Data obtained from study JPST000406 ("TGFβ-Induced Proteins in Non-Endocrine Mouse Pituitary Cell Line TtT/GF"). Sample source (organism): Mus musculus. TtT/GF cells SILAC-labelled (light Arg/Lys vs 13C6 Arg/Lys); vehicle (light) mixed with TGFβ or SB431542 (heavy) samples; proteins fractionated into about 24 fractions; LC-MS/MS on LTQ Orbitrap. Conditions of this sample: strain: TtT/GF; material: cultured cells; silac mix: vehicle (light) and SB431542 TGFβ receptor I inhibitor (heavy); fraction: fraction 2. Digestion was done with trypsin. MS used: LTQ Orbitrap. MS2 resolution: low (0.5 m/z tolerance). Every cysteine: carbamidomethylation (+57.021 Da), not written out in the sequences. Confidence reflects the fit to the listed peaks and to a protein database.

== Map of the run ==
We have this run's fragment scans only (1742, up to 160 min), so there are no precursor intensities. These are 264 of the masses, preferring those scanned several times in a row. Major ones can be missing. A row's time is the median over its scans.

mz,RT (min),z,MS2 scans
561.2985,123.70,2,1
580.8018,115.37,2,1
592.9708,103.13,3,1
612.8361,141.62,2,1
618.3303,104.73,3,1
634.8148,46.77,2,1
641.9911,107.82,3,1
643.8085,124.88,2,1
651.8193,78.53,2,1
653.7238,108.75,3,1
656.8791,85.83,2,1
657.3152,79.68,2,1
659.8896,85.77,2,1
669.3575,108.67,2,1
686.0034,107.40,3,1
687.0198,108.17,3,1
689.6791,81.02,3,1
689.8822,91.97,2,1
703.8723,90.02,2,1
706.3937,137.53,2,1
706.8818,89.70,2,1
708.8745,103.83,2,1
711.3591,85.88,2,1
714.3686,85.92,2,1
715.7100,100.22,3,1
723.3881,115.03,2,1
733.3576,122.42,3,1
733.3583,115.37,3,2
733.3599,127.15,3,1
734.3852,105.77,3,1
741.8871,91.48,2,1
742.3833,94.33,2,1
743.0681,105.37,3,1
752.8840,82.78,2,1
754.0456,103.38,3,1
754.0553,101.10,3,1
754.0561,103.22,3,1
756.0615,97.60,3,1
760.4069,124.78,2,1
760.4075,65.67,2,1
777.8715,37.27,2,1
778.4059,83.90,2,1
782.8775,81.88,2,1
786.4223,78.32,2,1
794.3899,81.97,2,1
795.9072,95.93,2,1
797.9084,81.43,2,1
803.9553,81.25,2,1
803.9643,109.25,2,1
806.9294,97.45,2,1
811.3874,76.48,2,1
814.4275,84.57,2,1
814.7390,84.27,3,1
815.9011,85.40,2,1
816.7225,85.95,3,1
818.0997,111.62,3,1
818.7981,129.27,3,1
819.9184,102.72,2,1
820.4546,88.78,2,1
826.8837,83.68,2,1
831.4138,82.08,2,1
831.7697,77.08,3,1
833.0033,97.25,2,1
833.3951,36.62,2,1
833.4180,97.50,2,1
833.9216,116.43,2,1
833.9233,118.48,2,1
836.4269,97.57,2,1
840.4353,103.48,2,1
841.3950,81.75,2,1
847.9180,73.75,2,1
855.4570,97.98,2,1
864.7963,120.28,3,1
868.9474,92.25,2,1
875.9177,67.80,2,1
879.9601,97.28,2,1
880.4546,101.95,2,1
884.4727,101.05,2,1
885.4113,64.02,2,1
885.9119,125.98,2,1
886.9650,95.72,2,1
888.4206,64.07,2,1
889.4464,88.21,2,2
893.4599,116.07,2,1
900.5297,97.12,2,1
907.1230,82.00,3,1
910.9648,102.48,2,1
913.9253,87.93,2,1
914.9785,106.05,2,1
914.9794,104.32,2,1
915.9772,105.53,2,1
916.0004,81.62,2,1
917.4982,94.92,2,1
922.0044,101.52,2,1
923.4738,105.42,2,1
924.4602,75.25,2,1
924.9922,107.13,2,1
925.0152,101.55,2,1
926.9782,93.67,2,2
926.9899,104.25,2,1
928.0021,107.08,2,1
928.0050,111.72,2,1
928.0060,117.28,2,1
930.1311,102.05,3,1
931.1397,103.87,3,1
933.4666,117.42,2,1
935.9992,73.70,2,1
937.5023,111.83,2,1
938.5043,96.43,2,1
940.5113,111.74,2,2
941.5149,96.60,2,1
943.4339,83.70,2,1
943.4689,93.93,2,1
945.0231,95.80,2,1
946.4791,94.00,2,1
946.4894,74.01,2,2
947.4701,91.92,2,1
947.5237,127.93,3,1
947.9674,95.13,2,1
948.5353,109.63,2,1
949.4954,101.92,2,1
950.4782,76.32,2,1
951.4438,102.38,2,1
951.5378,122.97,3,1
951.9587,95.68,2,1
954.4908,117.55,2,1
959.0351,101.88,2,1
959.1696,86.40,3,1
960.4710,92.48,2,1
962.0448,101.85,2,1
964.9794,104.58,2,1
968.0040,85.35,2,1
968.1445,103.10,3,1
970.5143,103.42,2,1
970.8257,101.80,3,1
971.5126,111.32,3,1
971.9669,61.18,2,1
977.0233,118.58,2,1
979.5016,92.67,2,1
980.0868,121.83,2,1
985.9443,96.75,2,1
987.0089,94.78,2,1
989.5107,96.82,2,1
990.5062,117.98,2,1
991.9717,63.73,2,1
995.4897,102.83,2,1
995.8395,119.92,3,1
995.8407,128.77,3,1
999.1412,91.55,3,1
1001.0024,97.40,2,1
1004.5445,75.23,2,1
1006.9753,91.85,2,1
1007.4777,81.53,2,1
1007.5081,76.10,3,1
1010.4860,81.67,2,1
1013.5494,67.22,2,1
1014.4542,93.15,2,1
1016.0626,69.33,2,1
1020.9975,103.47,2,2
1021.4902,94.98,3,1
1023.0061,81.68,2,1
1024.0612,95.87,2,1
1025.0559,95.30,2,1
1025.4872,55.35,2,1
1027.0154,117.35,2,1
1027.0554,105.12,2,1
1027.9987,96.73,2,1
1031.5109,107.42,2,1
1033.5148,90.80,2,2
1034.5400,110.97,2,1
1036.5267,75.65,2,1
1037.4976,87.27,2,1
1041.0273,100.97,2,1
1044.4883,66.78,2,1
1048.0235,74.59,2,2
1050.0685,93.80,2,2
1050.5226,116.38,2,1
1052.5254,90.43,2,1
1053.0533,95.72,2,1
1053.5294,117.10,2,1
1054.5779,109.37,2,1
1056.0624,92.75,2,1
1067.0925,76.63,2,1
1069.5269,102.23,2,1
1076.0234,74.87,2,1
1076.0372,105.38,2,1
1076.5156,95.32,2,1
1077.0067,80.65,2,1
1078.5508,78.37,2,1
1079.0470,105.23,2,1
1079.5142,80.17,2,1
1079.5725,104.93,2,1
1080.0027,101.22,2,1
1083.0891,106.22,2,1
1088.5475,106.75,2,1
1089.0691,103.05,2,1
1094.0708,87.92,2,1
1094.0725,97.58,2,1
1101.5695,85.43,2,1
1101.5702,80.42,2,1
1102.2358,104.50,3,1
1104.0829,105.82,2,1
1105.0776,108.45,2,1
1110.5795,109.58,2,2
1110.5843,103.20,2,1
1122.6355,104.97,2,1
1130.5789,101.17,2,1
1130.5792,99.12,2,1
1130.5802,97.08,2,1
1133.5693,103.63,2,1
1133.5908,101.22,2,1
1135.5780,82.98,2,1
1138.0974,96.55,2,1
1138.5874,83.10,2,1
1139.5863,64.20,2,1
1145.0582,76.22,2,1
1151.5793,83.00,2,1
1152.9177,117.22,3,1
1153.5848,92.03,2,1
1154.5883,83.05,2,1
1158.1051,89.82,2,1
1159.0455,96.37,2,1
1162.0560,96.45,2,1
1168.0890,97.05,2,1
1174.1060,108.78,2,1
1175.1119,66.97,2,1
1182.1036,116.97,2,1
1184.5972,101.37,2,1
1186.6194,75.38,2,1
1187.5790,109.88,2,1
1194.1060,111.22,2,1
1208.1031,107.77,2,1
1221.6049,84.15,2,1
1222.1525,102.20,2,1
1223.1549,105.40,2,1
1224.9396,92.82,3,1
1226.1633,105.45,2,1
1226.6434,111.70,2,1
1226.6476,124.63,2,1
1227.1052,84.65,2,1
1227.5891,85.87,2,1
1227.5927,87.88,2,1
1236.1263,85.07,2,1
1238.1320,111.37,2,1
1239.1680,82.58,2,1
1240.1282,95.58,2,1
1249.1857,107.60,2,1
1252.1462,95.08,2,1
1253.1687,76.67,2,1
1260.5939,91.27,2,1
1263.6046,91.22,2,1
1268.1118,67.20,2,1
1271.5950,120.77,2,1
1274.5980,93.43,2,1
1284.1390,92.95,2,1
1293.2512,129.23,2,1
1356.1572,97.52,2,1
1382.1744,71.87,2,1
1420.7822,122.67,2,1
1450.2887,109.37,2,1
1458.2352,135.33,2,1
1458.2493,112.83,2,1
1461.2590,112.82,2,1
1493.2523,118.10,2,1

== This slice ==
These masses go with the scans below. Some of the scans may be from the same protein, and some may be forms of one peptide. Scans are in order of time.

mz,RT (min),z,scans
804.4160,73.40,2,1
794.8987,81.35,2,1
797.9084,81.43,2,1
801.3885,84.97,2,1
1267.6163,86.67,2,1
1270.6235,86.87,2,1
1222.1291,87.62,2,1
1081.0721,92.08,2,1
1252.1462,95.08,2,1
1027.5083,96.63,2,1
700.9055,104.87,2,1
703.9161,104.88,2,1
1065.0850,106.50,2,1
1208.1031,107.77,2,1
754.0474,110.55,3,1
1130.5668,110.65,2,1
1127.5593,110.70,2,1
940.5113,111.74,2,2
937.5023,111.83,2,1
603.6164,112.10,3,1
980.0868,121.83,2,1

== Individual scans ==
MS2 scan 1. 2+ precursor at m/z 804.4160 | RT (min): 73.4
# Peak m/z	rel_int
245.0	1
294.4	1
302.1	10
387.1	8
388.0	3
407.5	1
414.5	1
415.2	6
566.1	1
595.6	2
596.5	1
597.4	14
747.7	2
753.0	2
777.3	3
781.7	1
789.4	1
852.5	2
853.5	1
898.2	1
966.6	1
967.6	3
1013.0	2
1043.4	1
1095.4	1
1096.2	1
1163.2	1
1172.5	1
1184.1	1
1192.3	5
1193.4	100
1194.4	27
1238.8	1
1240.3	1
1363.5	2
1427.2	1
Candidate: IMGIPEDEQMGLLR(+6) (confidence 99%)
Assignments: 967.6 (y8); 1193.4 (y10); 597.4 (y10^2+); 1363.5 (y12); 747.7 (y13^2+); 302.1 (b3); 415.2 (b4); 387.1 (a4); 1194.4 (y10 isotope)

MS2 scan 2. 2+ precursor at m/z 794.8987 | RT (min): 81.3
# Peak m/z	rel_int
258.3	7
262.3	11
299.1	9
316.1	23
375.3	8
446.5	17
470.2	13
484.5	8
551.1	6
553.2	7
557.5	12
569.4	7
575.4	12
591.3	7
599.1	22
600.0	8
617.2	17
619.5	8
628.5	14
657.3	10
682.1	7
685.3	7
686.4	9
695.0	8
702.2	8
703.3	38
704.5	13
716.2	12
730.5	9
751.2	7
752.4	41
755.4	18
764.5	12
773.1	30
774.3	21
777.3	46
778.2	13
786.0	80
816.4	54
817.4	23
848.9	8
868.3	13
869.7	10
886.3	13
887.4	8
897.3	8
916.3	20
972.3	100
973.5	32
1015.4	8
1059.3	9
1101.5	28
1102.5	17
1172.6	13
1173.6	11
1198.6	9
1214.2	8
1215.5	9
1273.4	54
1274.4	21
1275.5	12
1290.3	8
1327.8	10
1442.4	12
Candidate: WETAEGVLQEALDK (confidence 99%)
Assignments: 262.3 (y2); 375.3 (y3); 575.4 (y5); 703.3 (y6); 816.4 (y7); 972.3 (y9); 1101.5 (y10); 551.1 (y10^2+); 1172.6 (y11); 1273.4 (y12); 316.1 (b2); 617.2 (b5); 886.3 (b8); 1327.8 (b12); 685.3 (y6-H2O); 897.3 (y8-H2O); 470.2 (b4-H2O); 599.1 (b5-H2O); 755.4 (b7-H2O); 868.3 (b8-H2O); 786.0 (prec-H2O^2+); 600.0 (b5-H2O isotope); 817.4 (y7 isotope); 887.4 (b8 isotope); 973.5 (y9 isotope); 1102.5 (y10 isotope); 1173.6 (y11 isotope); 1274.4 (y12 isotope)

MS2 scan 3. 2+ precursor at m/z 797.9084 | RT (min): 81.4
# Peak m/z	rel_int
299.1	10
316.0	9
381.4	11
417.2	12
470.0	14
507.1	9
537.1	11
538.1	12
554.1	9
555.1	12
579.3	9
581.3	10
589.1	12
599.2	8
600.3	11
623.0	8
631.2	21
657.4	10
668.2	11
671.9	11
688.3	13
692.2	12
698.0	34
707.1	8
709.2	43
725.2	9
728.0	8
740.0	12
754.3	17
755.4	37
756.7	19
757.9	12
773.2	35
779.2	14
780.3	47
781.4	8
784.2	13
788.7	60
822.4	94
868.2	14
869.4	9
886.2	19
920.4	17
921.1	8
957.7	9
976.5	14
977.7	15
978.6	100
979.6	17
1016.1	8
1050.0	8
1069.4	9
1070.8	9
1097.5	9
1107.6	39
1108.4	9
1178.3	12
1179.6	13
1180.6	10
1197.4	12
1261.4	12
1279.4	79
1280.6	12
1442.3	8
Against scan 2, this peptide measures about 6.02 Da heavier. Shared peaks include that scan's b2 and b8. Shifted by that mass: that scan's y3 to 381.4, y5 to 581.3, y6 to 709.2, y7 to 822.4, y9 to 978.6.
Candidate: WETAEGVLQEALDK(+6) (confidence 99%)
Assignments: 381.4 (y3); 581.3 (y5); 709.2 (y6); 822.4 (y7); 978.6 (y9); 1107.6 (y10); 1279.4 (y12); 316.0 (b2); 417.2 (b3); 773.2 (b7); 886.2 (b8); 692.2 (y6-NH3); 470.0 (b4-H2O); 599.2 (b5-H2O); 755.4 (b7-H2O); 868.2 (b8-H2O); 1197.4 (b11-NH3); 589.1 (a5); 788.7 (prec-H2O^2+); 869.4 (b8-H2O isotope); 979.6 (y9 isotope); 1108.4 (y10 isotope); 1280.6 (y12 isotope)

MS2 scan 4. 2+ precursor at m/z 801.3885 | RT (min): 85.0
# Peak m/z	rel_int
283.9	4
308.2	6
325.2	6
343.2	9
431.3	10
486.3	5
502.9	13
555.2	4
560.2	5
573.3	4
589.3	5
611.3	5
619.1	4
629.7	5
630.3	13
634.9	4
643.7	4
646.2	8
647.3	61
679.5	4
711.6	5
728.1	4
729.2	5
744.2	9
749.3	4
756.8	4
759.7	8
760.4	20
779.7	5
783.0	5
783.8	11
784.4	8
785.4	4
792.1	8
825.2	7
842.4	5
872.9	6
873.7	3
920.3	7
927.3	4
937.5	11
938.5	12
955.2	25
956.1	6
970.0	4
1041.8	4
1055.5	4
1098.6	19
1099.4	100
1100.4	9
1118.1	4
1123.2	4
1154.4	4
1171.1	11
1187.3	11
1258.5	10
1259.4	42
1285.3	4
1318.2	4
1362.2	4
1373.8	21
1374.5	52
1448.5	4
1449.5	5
Candidate: NLDCPELISEFMK(+6) (confidence 99%)
Assignments: 283.9 (y2); 431.3 (y3); 560.2 (y4); 647.3 (y5); 760.4 (y6); 1099.4 (y9); 1259.4 (y10); 630.3 (y10^2+); 1374.5 (y11); 744.2 (y12^2+); 343.2 (b3); 502.9 (b4); 729.2 (b6); 842.4 (b7); 955.2 (b8); 1449.5 (b12); 325.2 (b3-H2O); 825.2 (b7-NH3); 938.5 (b8-NH3); 1154.4 (b10-NH3); 927.3 (a8); 956.1 (b8 isotope); 1100.4 (y9 isotope)

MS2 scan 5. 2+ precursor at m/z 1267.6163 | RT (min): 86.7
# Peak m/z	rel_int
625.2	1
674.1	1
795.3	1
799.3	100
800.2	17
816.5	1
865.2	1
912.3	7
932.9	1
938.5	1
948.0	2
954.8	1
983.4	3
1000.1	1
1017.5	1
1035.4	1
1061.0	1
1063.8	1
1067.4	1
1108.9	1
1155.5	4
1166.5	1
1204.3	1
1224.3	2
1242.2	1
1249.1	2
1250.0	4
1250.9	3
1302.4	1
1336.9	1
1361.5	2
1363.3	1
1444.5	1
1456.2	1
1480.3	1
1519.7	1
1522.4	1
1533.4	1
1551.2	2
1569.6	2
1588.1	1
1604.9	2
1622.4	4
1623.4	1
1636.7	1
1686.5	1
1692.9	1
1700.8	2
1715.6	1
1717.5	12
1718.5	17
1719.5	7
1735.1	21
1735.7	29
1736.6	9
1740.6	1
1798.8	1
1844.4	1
Candidate: VNCSDNEFTQALTAAIPPESLTR (confidence 90%)
Assignments: 799.3 (y7); 912.3 (y8); 983.4 (y9); 1155.5 (y11); 1622.4 (b15); 1735.7 (b16); 1717.5 (b16-H2O); 1718.5 (b16-NH3); 800.2 (y7 isotope); 1623.4 (b15 isotope); 1719.5 (b16-NH3 isotope); 1736.6 (b16 isotope)

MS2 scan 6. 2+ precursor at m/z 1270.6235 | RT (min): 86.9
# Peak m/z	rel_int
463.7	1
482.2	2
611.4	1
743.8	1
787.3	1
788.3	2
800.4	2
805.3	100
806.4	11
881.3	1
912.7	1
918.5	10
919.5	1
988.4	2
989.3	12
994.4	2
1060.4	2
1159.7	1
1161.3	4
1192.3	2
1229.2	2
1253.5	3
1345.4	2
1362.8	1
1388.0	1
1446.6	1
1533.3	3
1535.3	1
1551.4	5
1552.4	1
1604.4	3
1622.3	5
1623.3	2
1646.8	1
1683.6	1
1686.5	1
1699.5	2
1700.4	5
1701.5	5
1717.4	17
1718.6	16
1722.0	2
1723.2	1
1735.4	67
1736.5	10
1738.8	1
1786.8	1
Compared with scan 5, the neutral mass is about 6.01 Da heavier. Shared peaks include scan 5's b15 and b16. Shifted by that mass: that scan's y7 to 805.3, y8 to 918.5, y9 to 989.3, y11 to 1161.3.
Candidate: VNCSDNEFTQALTAAIPPESLTR(+6) (confidence 90%)
Assignments: 482.2 (y4); 805.3 (y7); 918.5 (y8); 989.3 (y9); 1060.4 (y10); 1161.3 (y11); 1551.4 (b14); 1622.3 (b15); 1735.4 (b16); 1533.3 (b14-H2O); 1604.4 (b15-H2O); 1717.4 (b16-H2O); 806.4 (y7 isotope); 919.5 (y8 isotope); 1552.4 (b14 isotope); 1623.3 (b15 isotope); 1736.5 (b16 isotope)

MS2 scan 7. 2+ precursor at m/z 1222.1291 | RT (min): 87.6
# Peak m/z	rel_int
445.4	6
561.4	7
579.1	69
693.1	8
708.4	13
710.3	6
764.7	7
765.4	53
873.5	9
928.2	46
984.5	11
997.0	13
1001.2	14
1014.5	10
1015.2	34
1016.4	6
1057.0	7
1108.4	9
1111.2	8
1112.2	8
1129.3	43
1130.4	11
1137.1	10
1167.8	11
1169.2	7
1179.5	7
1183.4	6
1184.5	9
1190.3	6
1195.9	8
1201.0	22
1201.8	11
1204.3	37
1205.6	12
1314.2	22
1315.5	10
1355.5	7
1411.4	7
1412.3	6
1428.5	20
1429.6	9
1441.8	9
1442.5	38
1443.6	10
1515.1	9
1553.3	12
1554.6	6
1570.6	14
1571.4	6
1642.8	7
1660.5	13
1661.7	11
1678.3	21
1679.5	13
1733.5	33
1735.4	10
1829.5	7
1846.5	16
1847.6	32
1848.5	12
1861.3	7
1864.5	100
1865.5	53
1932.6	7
Candidate: INVLAAQYQSLLNSYGEPVDDK(+6) (confidence 99%)
Assignments: 579.1 (y5); 708.4 (y6); 765.4 (y7); 928.2 (y8); 1015.2 (y9); 1129.3 (y10); 1355.5 (y12); 1442.5 (y13); 1570.6 (y14); 1733.5 (y15); 1932.6 (y17); 1108.4 (y20^2+); 710.3 (b7); 873.5 (b8); 1001.2 (b9); 1428.5 (b13); 1864.5 (b17); 1111.2 (y10-H2O); 693.1 (b7-NH3); 1183.4 (b11-H2O); 1184.5 (b11-NH3); 1411.4 (b13-NH3); 1660.5 (b15-H2O); 1016.4 (y9 isotope); 1130.4 (y10 isotope); 1412.3 (b13-NH3 isotope); 1429.6 (b13 isotope); 1443.6 (y13 isotope); 1571.4 (y14 isotope); 1865.5 (b17 isotope)

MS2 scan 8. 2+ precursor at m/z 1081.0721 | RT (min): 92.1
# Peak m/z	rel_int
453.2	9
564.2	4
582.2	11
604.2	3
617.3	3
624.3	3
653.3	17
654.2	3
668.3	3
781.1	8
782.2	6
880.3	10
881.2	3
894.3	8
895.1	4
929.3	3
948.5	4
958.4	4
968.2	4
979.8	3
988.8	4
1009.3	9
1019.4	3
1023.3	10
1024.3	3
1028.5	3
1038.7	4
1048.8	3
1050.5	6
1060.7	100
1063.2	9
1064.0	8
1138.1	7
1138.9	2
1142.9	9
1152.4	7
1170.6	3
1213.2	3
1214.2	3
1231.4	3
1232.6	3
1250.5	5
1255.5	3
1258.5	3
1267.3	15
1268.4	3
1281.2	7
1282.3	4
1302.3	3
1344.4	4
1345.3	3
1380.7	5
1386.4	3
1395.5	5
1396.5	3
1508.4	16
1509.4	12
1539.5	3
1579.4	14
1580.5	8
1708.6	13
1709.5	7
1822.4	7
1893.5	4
Candidate: IAIAALEVLEEENLAENADK(+6) (confidence 99%)
Assignments: 453.2 (y4); 582.2 (y5); 653.3 (y6); 880.3 (y8); 1009.3 (y9); 1138.1 (y10); 1267.3 (y11); 988.8 (y18^2+); 781.1 (b8); 894.3 (b9); 1023.3 (b10); 1152.4 (b11); 1281.2 (b12); 1395.5 (b13); 1508.4 (b14); 1579.4 (b15); 1708.6 (b16); 1893.5 (b18); 881.2 (y8 isotope); 1268.4 (y11 isotope); 1282.3 (b12 isotope); 1396.5 (b13 isotope); 1509.4 (b14 isotope); 1580.5 (b15 isotope); 1709.5 (b16 isotope)

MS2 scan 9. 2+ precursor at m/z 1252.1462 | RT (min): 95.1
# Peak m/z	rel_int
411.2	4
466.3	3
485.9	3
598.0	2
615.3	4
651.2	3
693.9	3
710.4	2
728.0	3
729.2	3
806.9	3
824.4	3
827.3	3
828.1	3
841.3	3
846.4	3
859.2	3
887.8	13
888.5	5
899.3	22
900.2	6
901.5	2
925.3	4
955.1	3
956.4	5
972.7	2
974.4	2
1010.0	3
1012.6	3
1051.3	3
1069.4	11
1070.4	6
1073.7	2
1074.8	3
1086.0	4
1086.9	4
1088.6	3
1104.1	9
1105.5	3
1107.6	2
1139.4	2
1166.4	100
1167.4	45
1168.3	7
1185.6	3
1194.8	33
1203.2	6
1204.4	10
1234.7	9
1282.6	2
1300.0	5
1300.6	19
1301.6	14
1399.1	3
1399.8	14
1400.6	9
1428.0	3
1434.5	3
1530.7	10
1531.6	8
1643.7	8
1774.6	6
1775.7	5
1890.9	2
Candidate: DIQEGADMLMVK(+6)PGLPYLDMVR(+6) (confidence 99%)
Assignments: 411.2 (y3); 899.3 (y7); 1069.4 (y9); 1166.4 (y10); 1300.6 (y11); 1399.8 (y12); 1530.7 (y13); 1643.7 (y14); 1774.6 (y15); 887.8 (y15^2+); 1194.8 (y21^2+); 485.9 (b4); 729.2 (b7); 1104.1 (b10); 1203.2 (b11); 1434.5 (b13); 1051.3 (y9-H2O); 1282.6 (y11-H2O); 955.1 (b9-H2O); 900.2 (y7 isotope); 1070.4 (y9 isotope); 1167.4 (y10 isotope); 1301.6 (y11 isotope); 1400.6 (y12 isotope); 1531.6 (y13 isotope); 1775.7 (y15 isotope)

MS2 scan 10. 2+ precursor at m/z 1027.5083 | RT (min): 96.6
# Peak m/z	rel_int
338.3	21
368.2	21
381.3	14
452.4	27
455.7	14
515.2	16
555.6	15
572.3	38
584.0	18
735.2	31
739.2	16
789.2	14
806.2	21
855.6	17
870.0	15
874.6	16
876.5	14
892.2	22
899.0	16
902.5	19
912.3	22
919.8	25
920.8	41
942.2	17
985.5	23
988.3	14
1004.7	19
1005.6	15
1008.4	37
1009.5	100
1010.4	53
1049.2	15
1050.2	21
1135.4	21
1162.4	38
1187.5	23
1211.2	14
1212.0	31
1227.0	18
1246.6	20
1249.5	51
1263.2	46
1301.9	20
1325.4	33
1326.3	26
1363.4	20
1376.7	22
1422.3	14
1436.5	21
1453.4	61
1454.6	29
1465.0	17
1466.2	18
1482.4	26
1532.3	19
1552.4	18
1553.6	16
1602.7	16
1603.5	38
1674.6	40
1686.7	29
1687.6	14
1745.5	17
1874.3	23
Candidate: QEMLVQYLQDAYGFSQK(+6) (confidence 99%)
Assignments: 368.2 (y3); 515.2 (y4); 572.3 (y5); 735.2 (y6); 806.2 (y7); 1049.2 (y9); 1162.4 (y10); 1325.4 (y11); 1453.4 (y12); 1552.4 (y13); 899.0 (y15^2+); 892.2 (b7); 1482.4 (b12); 1686.7 (b14); 789.2 (y7-NH3); 1436.5 (y12-NH3); 584.0 (b5-NH3); 988.3 (b8-NH3); 1326.3 (y11 isotope); 1454.6 (y12 isotope); 1687.6 (b14 isotope)

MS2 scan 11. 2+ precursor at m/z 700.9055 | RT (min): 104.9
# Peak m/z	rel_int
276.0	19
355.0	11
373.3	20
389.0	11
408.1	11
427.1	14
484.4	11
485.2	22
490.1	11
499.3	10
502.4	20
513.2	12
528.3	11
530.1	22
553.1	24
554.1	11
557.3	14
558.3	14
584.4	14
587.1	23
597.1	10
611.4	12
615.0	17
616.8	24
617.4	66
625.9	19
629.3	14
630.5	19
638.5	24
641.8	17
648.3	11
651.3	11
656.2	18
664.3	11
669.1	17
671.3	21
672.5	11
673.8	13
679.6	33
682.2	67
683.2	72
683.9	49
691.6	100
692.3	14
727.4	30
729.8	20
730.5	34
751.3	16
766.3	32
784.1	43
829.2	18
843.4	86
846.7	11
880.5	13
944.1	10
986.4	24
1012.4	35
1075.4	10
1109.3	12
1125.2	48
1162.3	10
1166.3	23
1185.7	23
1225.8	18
Candidate: LSDEILIDILTR (confidence 99%)
Assignments: 276.0 (y2); 389.0 (y3); 502.4 (y4); 617.4 (y5); 730.5 (y6); 843.4 (y7); 558.3 (b5); 671.3 (b6); 784.1 (b7); 1012.4 (b9); 485.2 (y4-NH3); 427.1 (b4-H2O); 766.3 (b7-H2O); 530.1 (a5); 691.6 (prec-H2O^2+)

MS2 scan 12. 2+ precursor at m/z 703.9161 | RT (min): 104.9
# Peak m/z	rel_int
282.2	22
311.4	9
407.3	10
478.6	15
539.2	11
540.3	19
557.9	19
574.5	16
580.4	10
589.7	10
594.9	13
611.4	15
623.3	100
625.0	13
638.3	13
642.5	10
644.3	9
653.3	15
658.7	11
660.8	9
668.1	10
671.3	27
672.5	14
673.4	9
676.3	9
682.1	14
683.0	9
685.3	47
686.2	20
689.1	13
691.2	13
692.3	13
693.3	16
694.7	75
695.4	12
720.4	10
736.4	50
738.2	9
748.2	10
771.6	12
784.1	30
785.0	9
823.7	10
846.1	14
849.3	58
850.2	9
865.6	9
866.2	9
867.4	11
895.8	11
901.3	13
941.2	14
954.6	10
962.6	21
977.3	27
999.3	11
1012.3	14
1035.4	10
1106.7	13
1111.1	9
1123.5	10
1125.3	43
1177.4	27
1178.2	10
Relative to scan 11, the neutral mass is about 6.02 Da heavier. Recurring here: that scan's b6, b7 and b9. Moved by the same mass: scan 11's y2 to 282.2, y5 to 623.3, y6 to 736.4, y7 to 849.3.
Candidate: LSDEILIDILTR(+6) (confidence 99%)
Assignments: 282.2 (y2); 623.3 (y5); 736.4 (y6); 849.3 (y7); 962.6 (y8); 671.3 (b6); 784.1 (b7); 1012.3 (b9); 1125.3 (b10); 694.7 (prec-H2O^2+); 785.0 (b7 isotope); 850.2 (y7 isotope)

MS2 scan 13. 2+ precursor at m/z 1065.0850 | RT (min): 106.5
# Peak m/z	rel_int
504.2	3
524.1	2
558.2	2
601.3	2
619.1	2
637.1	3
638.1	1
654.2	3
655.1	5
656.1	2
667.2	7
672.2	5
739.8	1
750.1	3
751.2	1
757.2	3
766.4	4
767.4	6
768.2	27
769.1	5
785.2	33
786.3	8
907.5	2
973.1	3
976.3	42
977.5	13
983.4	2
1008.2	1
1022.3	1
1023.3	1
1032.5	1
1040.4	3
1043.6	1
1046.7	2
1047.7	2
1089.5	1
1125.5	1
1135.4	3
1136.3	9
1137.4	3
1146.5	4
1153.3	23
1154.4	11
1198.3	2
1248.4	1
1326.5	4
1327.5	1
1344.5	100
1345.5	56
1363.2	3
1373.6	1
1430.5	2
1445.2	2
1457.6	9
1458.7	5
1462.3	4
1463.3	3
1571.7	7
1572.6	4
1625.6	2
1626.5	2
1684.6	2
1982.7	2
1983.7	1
Candidate: AIMELNLPTGIPIVYELDK (confidence 99%)
Assignments: 504.2 (y4); 667.2 (y5); 766.4 (y6); 976.3 (y8); 1146.5 (y10); 1344.5 (y12); 1457.6 (y13); 1571.7 (y14); 907.5 (y16^2+); 973.1 (y17^2+); 558.2 (b5); 672.2 (b6); 785.2 (b7); 983.4 (b9); 1040.4 (b10); 1153.3 (b11); 1982.7 (b18); 1326.5 (y12-H2O); 654.2 (b6-H2O); 655.1 (b6-NH3); 768.2 (b7-NH3); 1135.4 (b11-H2O); 1136.3 (b11-NH3); 757.2 (a7); 656.1 (b6-NH3 isotope); 769.1 (b7-NH3 isotope); 786.3 (b7 isotope); 977.5 (y8 isotope); 1137.4 (b11-NH3 isotope); 1154.4 (b11 isotope); 1345.5 (y12 isotope); 1458.7 (y13 isotope); 1572.6 (y14 isotope); 1983.7 (b18 isotope)

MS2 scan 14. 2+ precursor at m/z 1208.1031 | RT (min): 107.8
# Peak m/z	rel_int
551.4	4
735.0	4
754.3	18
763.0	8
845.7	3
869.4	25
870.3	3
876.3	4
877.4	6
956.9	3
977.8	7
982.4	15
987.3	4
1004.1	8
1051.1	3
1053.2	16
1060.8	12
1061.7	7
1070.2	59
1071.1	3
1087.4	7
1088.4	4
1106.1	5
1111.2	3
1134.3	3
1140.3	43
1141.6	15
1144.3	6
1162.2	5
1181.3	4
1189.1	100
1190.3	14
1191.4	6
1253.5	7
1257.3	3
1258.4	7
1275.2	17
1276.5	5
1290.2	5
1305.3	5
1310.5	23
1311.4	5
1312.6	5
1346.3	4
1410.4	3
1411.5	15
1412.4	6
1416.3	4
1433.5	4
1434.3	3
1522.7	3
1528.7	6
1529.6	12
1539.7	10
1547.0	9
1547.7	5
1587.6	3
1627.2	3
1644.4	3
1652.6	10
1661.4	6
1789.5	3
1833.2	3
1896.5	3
Candidate: IYPEEMIQTGISAIDGMNSIAR(+6) (confidence 99%)
Assignments: 754.3 (y7); 869.4 (y8); 982.4 (y9); 1053.2 (y10); 1140.3 (y11); 1253.5 (y12); 1310.5 (y13); 1411.5 (y14); 1539.7 (y15); 1652.6 (y16); 956.9 (y18^2+); 1070.2 (y20^2+); 763.0 (b6); 876.3 (b7); 1004.1 (b8); 1162.2 (b10); 1275.2 (b11); 1433.5 (b13); 1661.4 (b15); 1060.8 (y20-H2O^2+); 987.3 (b8-NH3); 1087.4 (b9-H2O); 1144.3 (b10-H2O); 1257.3 (b11-H2O); 1258.4 (b11-NH3); 1528.7 (b14-H2O); 1529.6 (b14-NH3); 1644.4 (b15-NH3); 735.0 (a6); 1134.3 (a10); 870.3 (y8 isotope); 1311.4 (y13 isotope); 1412.4 (y14 isotope)

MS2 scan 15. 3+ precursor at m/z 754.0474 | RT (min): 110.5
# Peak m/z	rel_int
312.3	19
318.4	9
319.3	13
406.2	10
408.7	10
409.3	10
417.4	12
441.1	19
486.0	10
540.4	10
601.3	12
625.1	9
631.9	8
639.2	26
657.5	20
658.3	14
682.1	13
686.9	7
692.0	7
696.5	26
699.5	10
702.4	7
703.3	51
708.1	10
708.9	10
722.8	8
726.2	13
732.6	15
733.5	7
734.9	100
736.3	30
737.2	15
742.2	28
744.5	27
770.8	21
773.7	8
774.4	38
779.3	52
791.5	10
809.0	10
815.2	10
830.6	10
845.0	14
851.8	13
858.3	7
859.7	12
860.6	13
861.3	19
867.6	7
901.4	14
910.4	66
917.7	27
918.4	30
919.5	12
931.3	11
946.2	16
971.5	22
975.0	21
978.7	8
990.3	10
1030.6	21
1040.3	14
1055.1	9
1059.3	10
Candidate: QPTVPESLADYITAAYVEMR(+6) (confidence 90%)
Assignments: 312.3 (y2); 441.1 (y3); 540.4 (y4); 703.3 (y5); 774.4 (y6); 918.4 (y16^2+); 601.3 (b11^2+); 779.3 (b15^2+); 910.4 (b17^2+); 975.0 (b18^2+); 699.5 (b13-H2O^2+); 734.9 (b14-H2O^2+)

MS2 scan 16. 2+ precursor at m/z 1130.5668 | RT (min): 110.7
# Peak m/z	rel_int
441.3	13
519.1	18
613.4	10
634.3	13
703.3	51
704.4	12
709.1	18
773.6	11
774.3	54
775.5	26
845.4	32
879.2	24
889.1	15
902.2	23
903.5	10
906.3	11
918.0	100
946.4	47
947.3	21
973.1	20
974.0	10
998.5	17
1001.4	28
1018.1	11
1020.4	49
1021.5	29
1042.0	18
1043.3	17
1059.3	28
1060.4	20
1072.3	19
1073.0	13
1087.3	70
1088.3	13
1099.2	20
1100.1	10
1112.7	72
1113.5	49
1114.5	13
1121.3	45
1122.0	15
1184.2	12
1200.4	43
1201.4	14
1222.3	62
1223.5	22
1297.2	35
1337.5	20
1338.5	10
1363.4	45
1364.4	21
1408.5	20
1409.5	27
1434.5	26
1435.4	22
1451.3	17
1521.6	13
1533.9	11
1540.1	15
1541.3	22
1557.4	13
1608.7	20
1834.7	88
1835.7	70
The same neutral mass as scan 15, in a different charge state and at about the same time. Shared peaks include that scan's y5, y6 and y16^2+.
Candidate: QPTVPESLADYITAAYVEMR(+6) (confidence 99%)
Assignments: 703.3 (y5); 774.3 (y6); 845.4 (y7); 946.4 (y8); 1059.3 (y9); 1337.5 (y11); 1408.5 (y12); 1521.6 (y13); 1608.7 (y14); 1834.7 (y16); 918.0 (y16^2+); 1018.1 (y18^2+); 634.3 (b6-H2O); 906.3 (b9-NH3); 1020.4 (b10-H2O); 1121.3 (prec-H2O^2+); 704.4 (y5 isotope); 775.5 (y6 isotope); 947.3 (y8 isotope); 1021.5 (b10-H2O isotope); 1060.4 (y9 isotope); 1338.5 (y11 isotope); 1835.7 (y16 isotope)

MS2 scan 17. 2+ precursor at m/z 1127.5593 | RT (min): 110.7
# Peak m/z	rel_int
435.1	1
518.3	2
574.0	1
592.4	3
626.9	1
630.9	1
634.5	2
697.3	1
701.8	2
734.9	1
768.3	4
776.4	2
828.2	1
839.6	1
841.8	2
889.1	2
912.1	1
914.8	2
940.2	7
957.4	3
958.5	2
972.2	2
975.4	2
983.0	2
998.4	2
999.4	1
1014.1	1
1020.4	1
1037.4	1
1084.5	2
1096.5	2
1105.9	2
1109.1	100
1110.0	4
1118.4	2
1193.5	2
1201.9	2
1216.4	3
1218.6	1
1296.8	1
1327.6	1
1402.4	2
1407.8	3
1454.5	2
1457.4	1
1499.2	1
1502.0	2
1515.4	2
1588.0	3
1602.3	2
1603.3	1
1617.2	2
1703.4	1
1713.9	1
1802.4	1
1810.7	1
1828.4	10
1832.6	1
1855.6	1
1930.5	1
Compared with scan 16, this peptide measures about 6.02 Da lighter. Moved by the same mass: that scan's y6 to 768.3, y8 to 940.2, y12 to 1402.4, y13 to 1515.4, y16 to 1828.4.
Candidate: QPTVPESLADYITAAYVEMR (confidence 99%)
Assignments: 768.3 (y6); 940.2 (y8); 1216.4 (y10); 1402.4 (y12); 1515.4 (y13); 1828.4 (y16)

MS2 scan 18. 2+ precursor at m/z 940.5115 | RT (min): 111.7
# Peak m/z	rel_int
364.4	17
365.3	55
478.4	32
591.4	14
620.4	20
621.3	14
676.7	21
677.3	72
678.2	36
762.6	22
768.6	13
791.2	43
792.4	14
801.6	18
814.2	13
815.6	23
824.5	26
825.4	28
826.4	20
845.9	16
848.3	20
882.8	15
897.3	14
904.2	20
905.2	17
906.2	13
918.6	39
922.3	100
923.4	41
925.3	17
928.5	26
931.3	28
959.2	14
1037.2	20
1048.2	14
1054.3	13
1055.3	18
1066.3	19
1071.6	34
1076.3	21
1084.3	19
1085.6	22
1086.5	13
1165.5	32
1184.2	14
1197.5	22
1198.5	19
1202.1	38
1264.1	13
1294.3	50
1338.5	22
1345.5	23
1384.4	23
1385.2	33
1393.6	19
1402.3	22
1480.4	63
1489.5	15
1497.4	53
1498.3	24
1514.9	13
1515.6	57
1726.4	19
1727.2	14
Candidate: QTAVSVENFIAELLPDK(+6) (confidence 99%)
Assignments: 365.3 (y3); 478.4 (y4); 591.4 (y5); 791.2 (y7); 904.2 (y8); 1165.5 (y10); 1294.3 (y11); 1393.6 (y12); 1480.4 (y13); 1402.3 (b13); 1515.6 (b14); 959.2 (b9-NH3); 1384.4 (b13-H2O); 931.3 (prec-H2O^2+); 792.4 (y7 isotope)

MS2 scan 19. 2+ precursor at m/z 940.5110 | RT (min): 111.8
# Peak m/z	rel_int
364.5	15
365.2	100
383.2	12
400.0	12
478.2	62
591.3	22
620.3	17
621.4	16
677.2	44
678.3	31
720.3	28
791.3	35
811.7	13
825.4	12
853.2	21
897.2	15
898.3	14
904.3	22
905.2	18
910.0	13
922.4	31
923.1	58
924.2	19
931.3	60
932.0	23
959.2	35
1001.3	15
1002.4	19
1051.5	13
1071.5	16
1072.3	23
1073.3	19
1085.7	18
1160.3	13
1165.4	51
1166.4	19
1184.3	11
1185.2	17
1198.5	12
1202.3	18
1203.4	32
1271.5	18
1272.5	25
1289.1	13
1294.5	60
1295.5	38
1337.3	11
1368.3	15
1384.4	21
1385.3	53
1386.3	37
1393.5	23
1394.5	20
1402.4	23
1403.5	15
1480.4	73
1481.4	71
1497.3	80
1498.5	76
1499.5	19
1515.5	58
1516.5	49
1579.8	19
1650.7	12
The same precursor as scan 18 and at about the same time. Shared peaks include scan 18's y4, y5, y7, y8, y10, y11, y12 and y13.
Candidate: QTAVSVENFIAELLPDK(+6) (confidence 99%)
Assignments: 365.2 (y3); 478.2 (y4); 591.3 (y5); 720.3 (y6); 791.3 (y7); 904.3 (y8); 1051.5 (y9); 1165.4 (y10); 1294.5 (y11); 1393.5 (y12); 1480.4 (y13); 1579.8 (y14); 1650.7 (y15); 400.0 (b4); 1160.3 (b11); 1402.4 (b13); 1515.5 (b14); 383.2 (b4-NH3); 1071.5 (b10-H2O); 1072.3 (b10-NH3); 1271.5 (b12-H2O); 1272.5 (b12-NH3); 931.3 (prec-H2O^2+); 1073.3 (b10-NH3 isotope); 1166.4 (y10 isotope); 1295.5 (y11 isotope); 1394.5 (y12 isotope); 1403.5 (b13 isotope); 1481.4 (y13 isotope); 1516.5 (b14 isotope)

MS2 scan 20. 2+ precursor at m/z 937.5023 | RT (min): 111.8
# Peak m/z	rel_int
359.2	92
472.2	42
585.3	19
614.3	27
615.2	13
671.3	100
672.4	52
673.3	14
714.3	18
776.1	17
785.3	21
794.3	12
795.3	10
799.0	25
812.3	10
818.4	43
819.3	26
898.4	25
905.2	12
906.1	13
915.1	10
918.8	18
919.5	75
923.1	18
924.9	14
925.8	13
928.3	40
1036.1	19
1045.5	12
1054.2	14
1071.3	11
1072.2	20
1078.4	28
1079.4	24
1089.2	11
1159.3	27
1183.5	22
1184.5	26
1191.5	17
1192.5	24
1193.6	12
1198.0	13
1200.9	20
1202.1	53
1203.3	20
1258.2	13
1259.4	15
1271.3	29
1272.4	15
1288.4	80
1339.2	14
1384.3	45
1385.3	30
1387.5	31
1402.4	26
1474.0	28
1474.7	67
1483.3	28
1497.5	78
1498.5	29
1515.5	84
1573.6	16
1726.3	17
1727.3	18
Against scan 19, this peptide measures about 6.02 Da lighter. The peaks in common include scan 19's b13 and b14. Moved by the same mass: that scan's y3 to 359.2, y4 to 472.2, y5 to 585.3, y6 to 714.3, y7 to 785.3.
Candidate: QTAVSVENFIAELLPDK (confidence 99%)
Assignments: 359.2 (y3); 472.2 (y4); 585.3 (y5); 714.3 (y6); 785.3 (y7); 898.4 (y8); 1045.5 (y9); 1159.3 (y10); 1288.4 (y11); 1387.5 (y12); 1474.7 (y13); 1573.6 (y14); 1089.2 (b10); 1402.4 (b13); 1515.5 (b14); 812.3 (b8-NH3); 1071.3 (b10-H2O); 1072.2 (b10-NH3); 1384.3 (b13-H2O); 1497.5 (b14-H2O); 1271.3 (b12-H2O or y11-NH3); 928.3 (prec-H2O^2+); 1385.3 (b13-H2O isotope); 1498.5 (b14-H2O isotope)

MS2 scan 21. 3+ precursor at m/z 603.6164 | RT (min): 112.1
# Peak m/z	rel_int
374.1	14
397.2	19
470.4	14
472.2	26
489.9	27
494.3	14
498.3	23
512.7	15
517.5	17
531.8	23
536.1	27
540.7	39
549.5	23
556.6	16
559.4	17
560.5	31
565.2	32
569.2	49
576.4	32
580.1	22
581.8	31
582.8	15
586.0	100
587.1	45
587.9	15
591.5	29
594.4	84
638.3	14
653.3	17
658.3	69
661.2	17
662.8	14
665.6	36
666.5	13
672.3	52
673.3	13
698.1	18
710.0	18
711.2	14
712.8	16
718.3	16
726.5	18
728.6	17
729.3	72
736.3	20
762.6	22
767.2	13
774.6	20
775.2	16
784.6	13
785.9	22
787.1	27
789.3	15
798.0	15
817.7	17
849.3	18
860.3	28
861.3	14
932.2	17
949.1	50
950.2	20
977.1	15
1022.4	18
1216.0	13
Candidate: LNMEAINYMAADGDFK(+6) (confidence 99%)
Assignments: 472.2 (y4); 658.3 (y6); 729.3 (y7); 860.3 (y8); 512.7 (y9^2+); 569.2 (y10^2+); 661.2 (y12^2+); 672.3 (b6); 540.7 (b9^2+); 576.4 (b10^2+); 711.2 (y7-H2O); 531.8 (b9-H2O^2+); 673.3 (b6 isotope); 861.3 (y8 isotope)

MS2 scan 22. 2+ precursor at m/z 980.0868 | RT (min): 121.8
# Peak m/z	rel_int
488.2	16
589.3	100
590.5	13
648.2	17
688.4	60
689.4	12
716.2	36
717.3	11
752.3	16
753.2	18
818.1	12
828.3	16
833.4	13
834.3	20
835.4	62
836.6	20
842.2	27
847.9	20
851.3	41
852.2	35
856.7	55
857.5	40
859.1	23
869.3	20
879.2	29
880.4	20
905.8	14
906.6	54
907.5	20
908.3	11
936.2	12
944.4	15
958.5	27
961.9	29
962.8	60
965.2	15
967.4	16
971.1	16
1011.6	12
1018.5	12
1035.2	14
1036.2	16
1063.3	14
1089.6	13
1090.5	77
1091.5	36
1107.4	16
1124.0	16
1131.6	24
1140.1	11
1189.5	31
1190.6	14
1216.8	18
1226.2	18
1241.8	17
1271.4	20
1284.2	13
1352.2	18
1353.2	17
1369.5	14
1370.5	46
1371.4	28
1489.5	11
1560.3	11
Candidate: ELLDGNQVLAAFVPLLLK(+6) (confidence 90%)
Assignments: 589.3 (y5); 688.4 (y6); 835.4 (y7); 906.6 (y8); 1090.5 (y10); 1189.5 (y11); 716.2 (y13^2+); 859.1 (y16^2+); 869.3 (b8); 1271.4 (b12); 1370.5 (b13); 752.3 (b7-H2O); 753.2 (b7-NH3); 851.3 (b8-H2O); 965.2 (b9-NH3); 1107.4 (b11-NH3); 971.1 (prec-H2O^2+); 590.5 (y5 isotope); 689.4 (y6 isotope); 836.6 (y7 isotope); 907.5 (y8 isotope); 1091.5 (y10 isotope); 1190.6 (y11 isotope); 1371.4 (b13 isotope)

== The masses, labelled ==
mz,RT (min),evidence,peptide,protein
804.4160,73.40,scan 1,IMGIPEDEQMGLLR(+6),Myh9
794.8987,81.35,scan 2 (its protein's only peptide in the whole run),WETAEGVLQEALDK,Cope (rests on one peptide)
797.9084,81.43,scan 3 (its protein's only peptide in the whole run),WETAEGVLQEALDK(+6),Cope (rests on one peptide)
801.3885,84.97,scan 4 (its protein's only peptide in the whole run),NLDCPELISEFMK(+6),Cbx5 (rests on one peptide)
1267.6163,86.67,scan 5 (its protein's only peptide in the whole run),VNCSDNEFTQALTAAIPPESLTR,Immt (rests on one peptide)
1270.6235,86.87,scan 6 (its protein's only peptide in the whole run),VNCSDNEFTQALTAAIPPESLTR(+6),Immt (rests on one peptide)
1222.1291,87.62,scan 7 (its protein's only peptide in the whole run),INVLAAQYQSLLNSYGEPVDDK(+6),Dnm1l (rests on one peptide)
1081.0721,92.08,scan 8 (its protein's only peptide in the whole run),IAIAALEVLEEENLAENADK(+6),Oat (rests on one peptide)
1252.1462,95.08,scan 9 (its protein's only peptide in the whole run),DIQEGADMLMVK(+6)PGLPYLDMVR(+6),Alad (rests on one peptide)
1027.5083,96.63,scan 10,QEMLVQYLQDAYGFSQK(+6),Ncapd2
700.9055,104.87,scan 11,LSDEILIDILTR,Hk1
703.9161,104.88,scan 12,LSDEILIDILTR(+6),Hk1
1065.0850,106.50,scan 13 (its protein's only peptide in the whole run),AIMELNLPTGIPIVYELDK,Pgam1 (rests on one peptide)
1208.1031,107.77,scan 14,IYPEEMIQTGISAIDGMNSIAR(+6),Atp6v1b2
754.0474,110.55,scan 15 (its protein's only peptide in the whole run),QPTVPESLADYITAAYVEMR(+6),Mcm7 (rests on one peptide)
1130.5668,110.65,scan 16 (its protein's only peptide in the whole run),QPTVPESLADYITAAYVEMR(+6),Mcm7 (rests on one peptide)
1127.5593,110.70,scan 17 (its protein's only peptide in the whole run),QPTVPESLADYITAAYVEMR,Mcm7 (rests on one peptide)
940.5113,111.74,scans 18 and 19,QTAVSVENFIAELLPDK(+6),Prrc1
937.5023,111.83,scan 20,QTAVSVENFIAELLPDK,Prrc1
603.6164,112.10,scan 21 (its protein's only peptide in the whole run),LNMEAINYMAADGDFK(+6),Lgals1 (rests on one peptide)
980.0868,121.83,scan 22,ELLDGNQVLAAFVPLLLK(+6),Ncapd2

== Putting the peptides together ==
- Scans 10 and 22: 2 peptides of Condensin complex subunit 1 (Ncapd2, Q8K2Z4). These scans cover residues 607-623 and 993-1010 of its 1392 residues.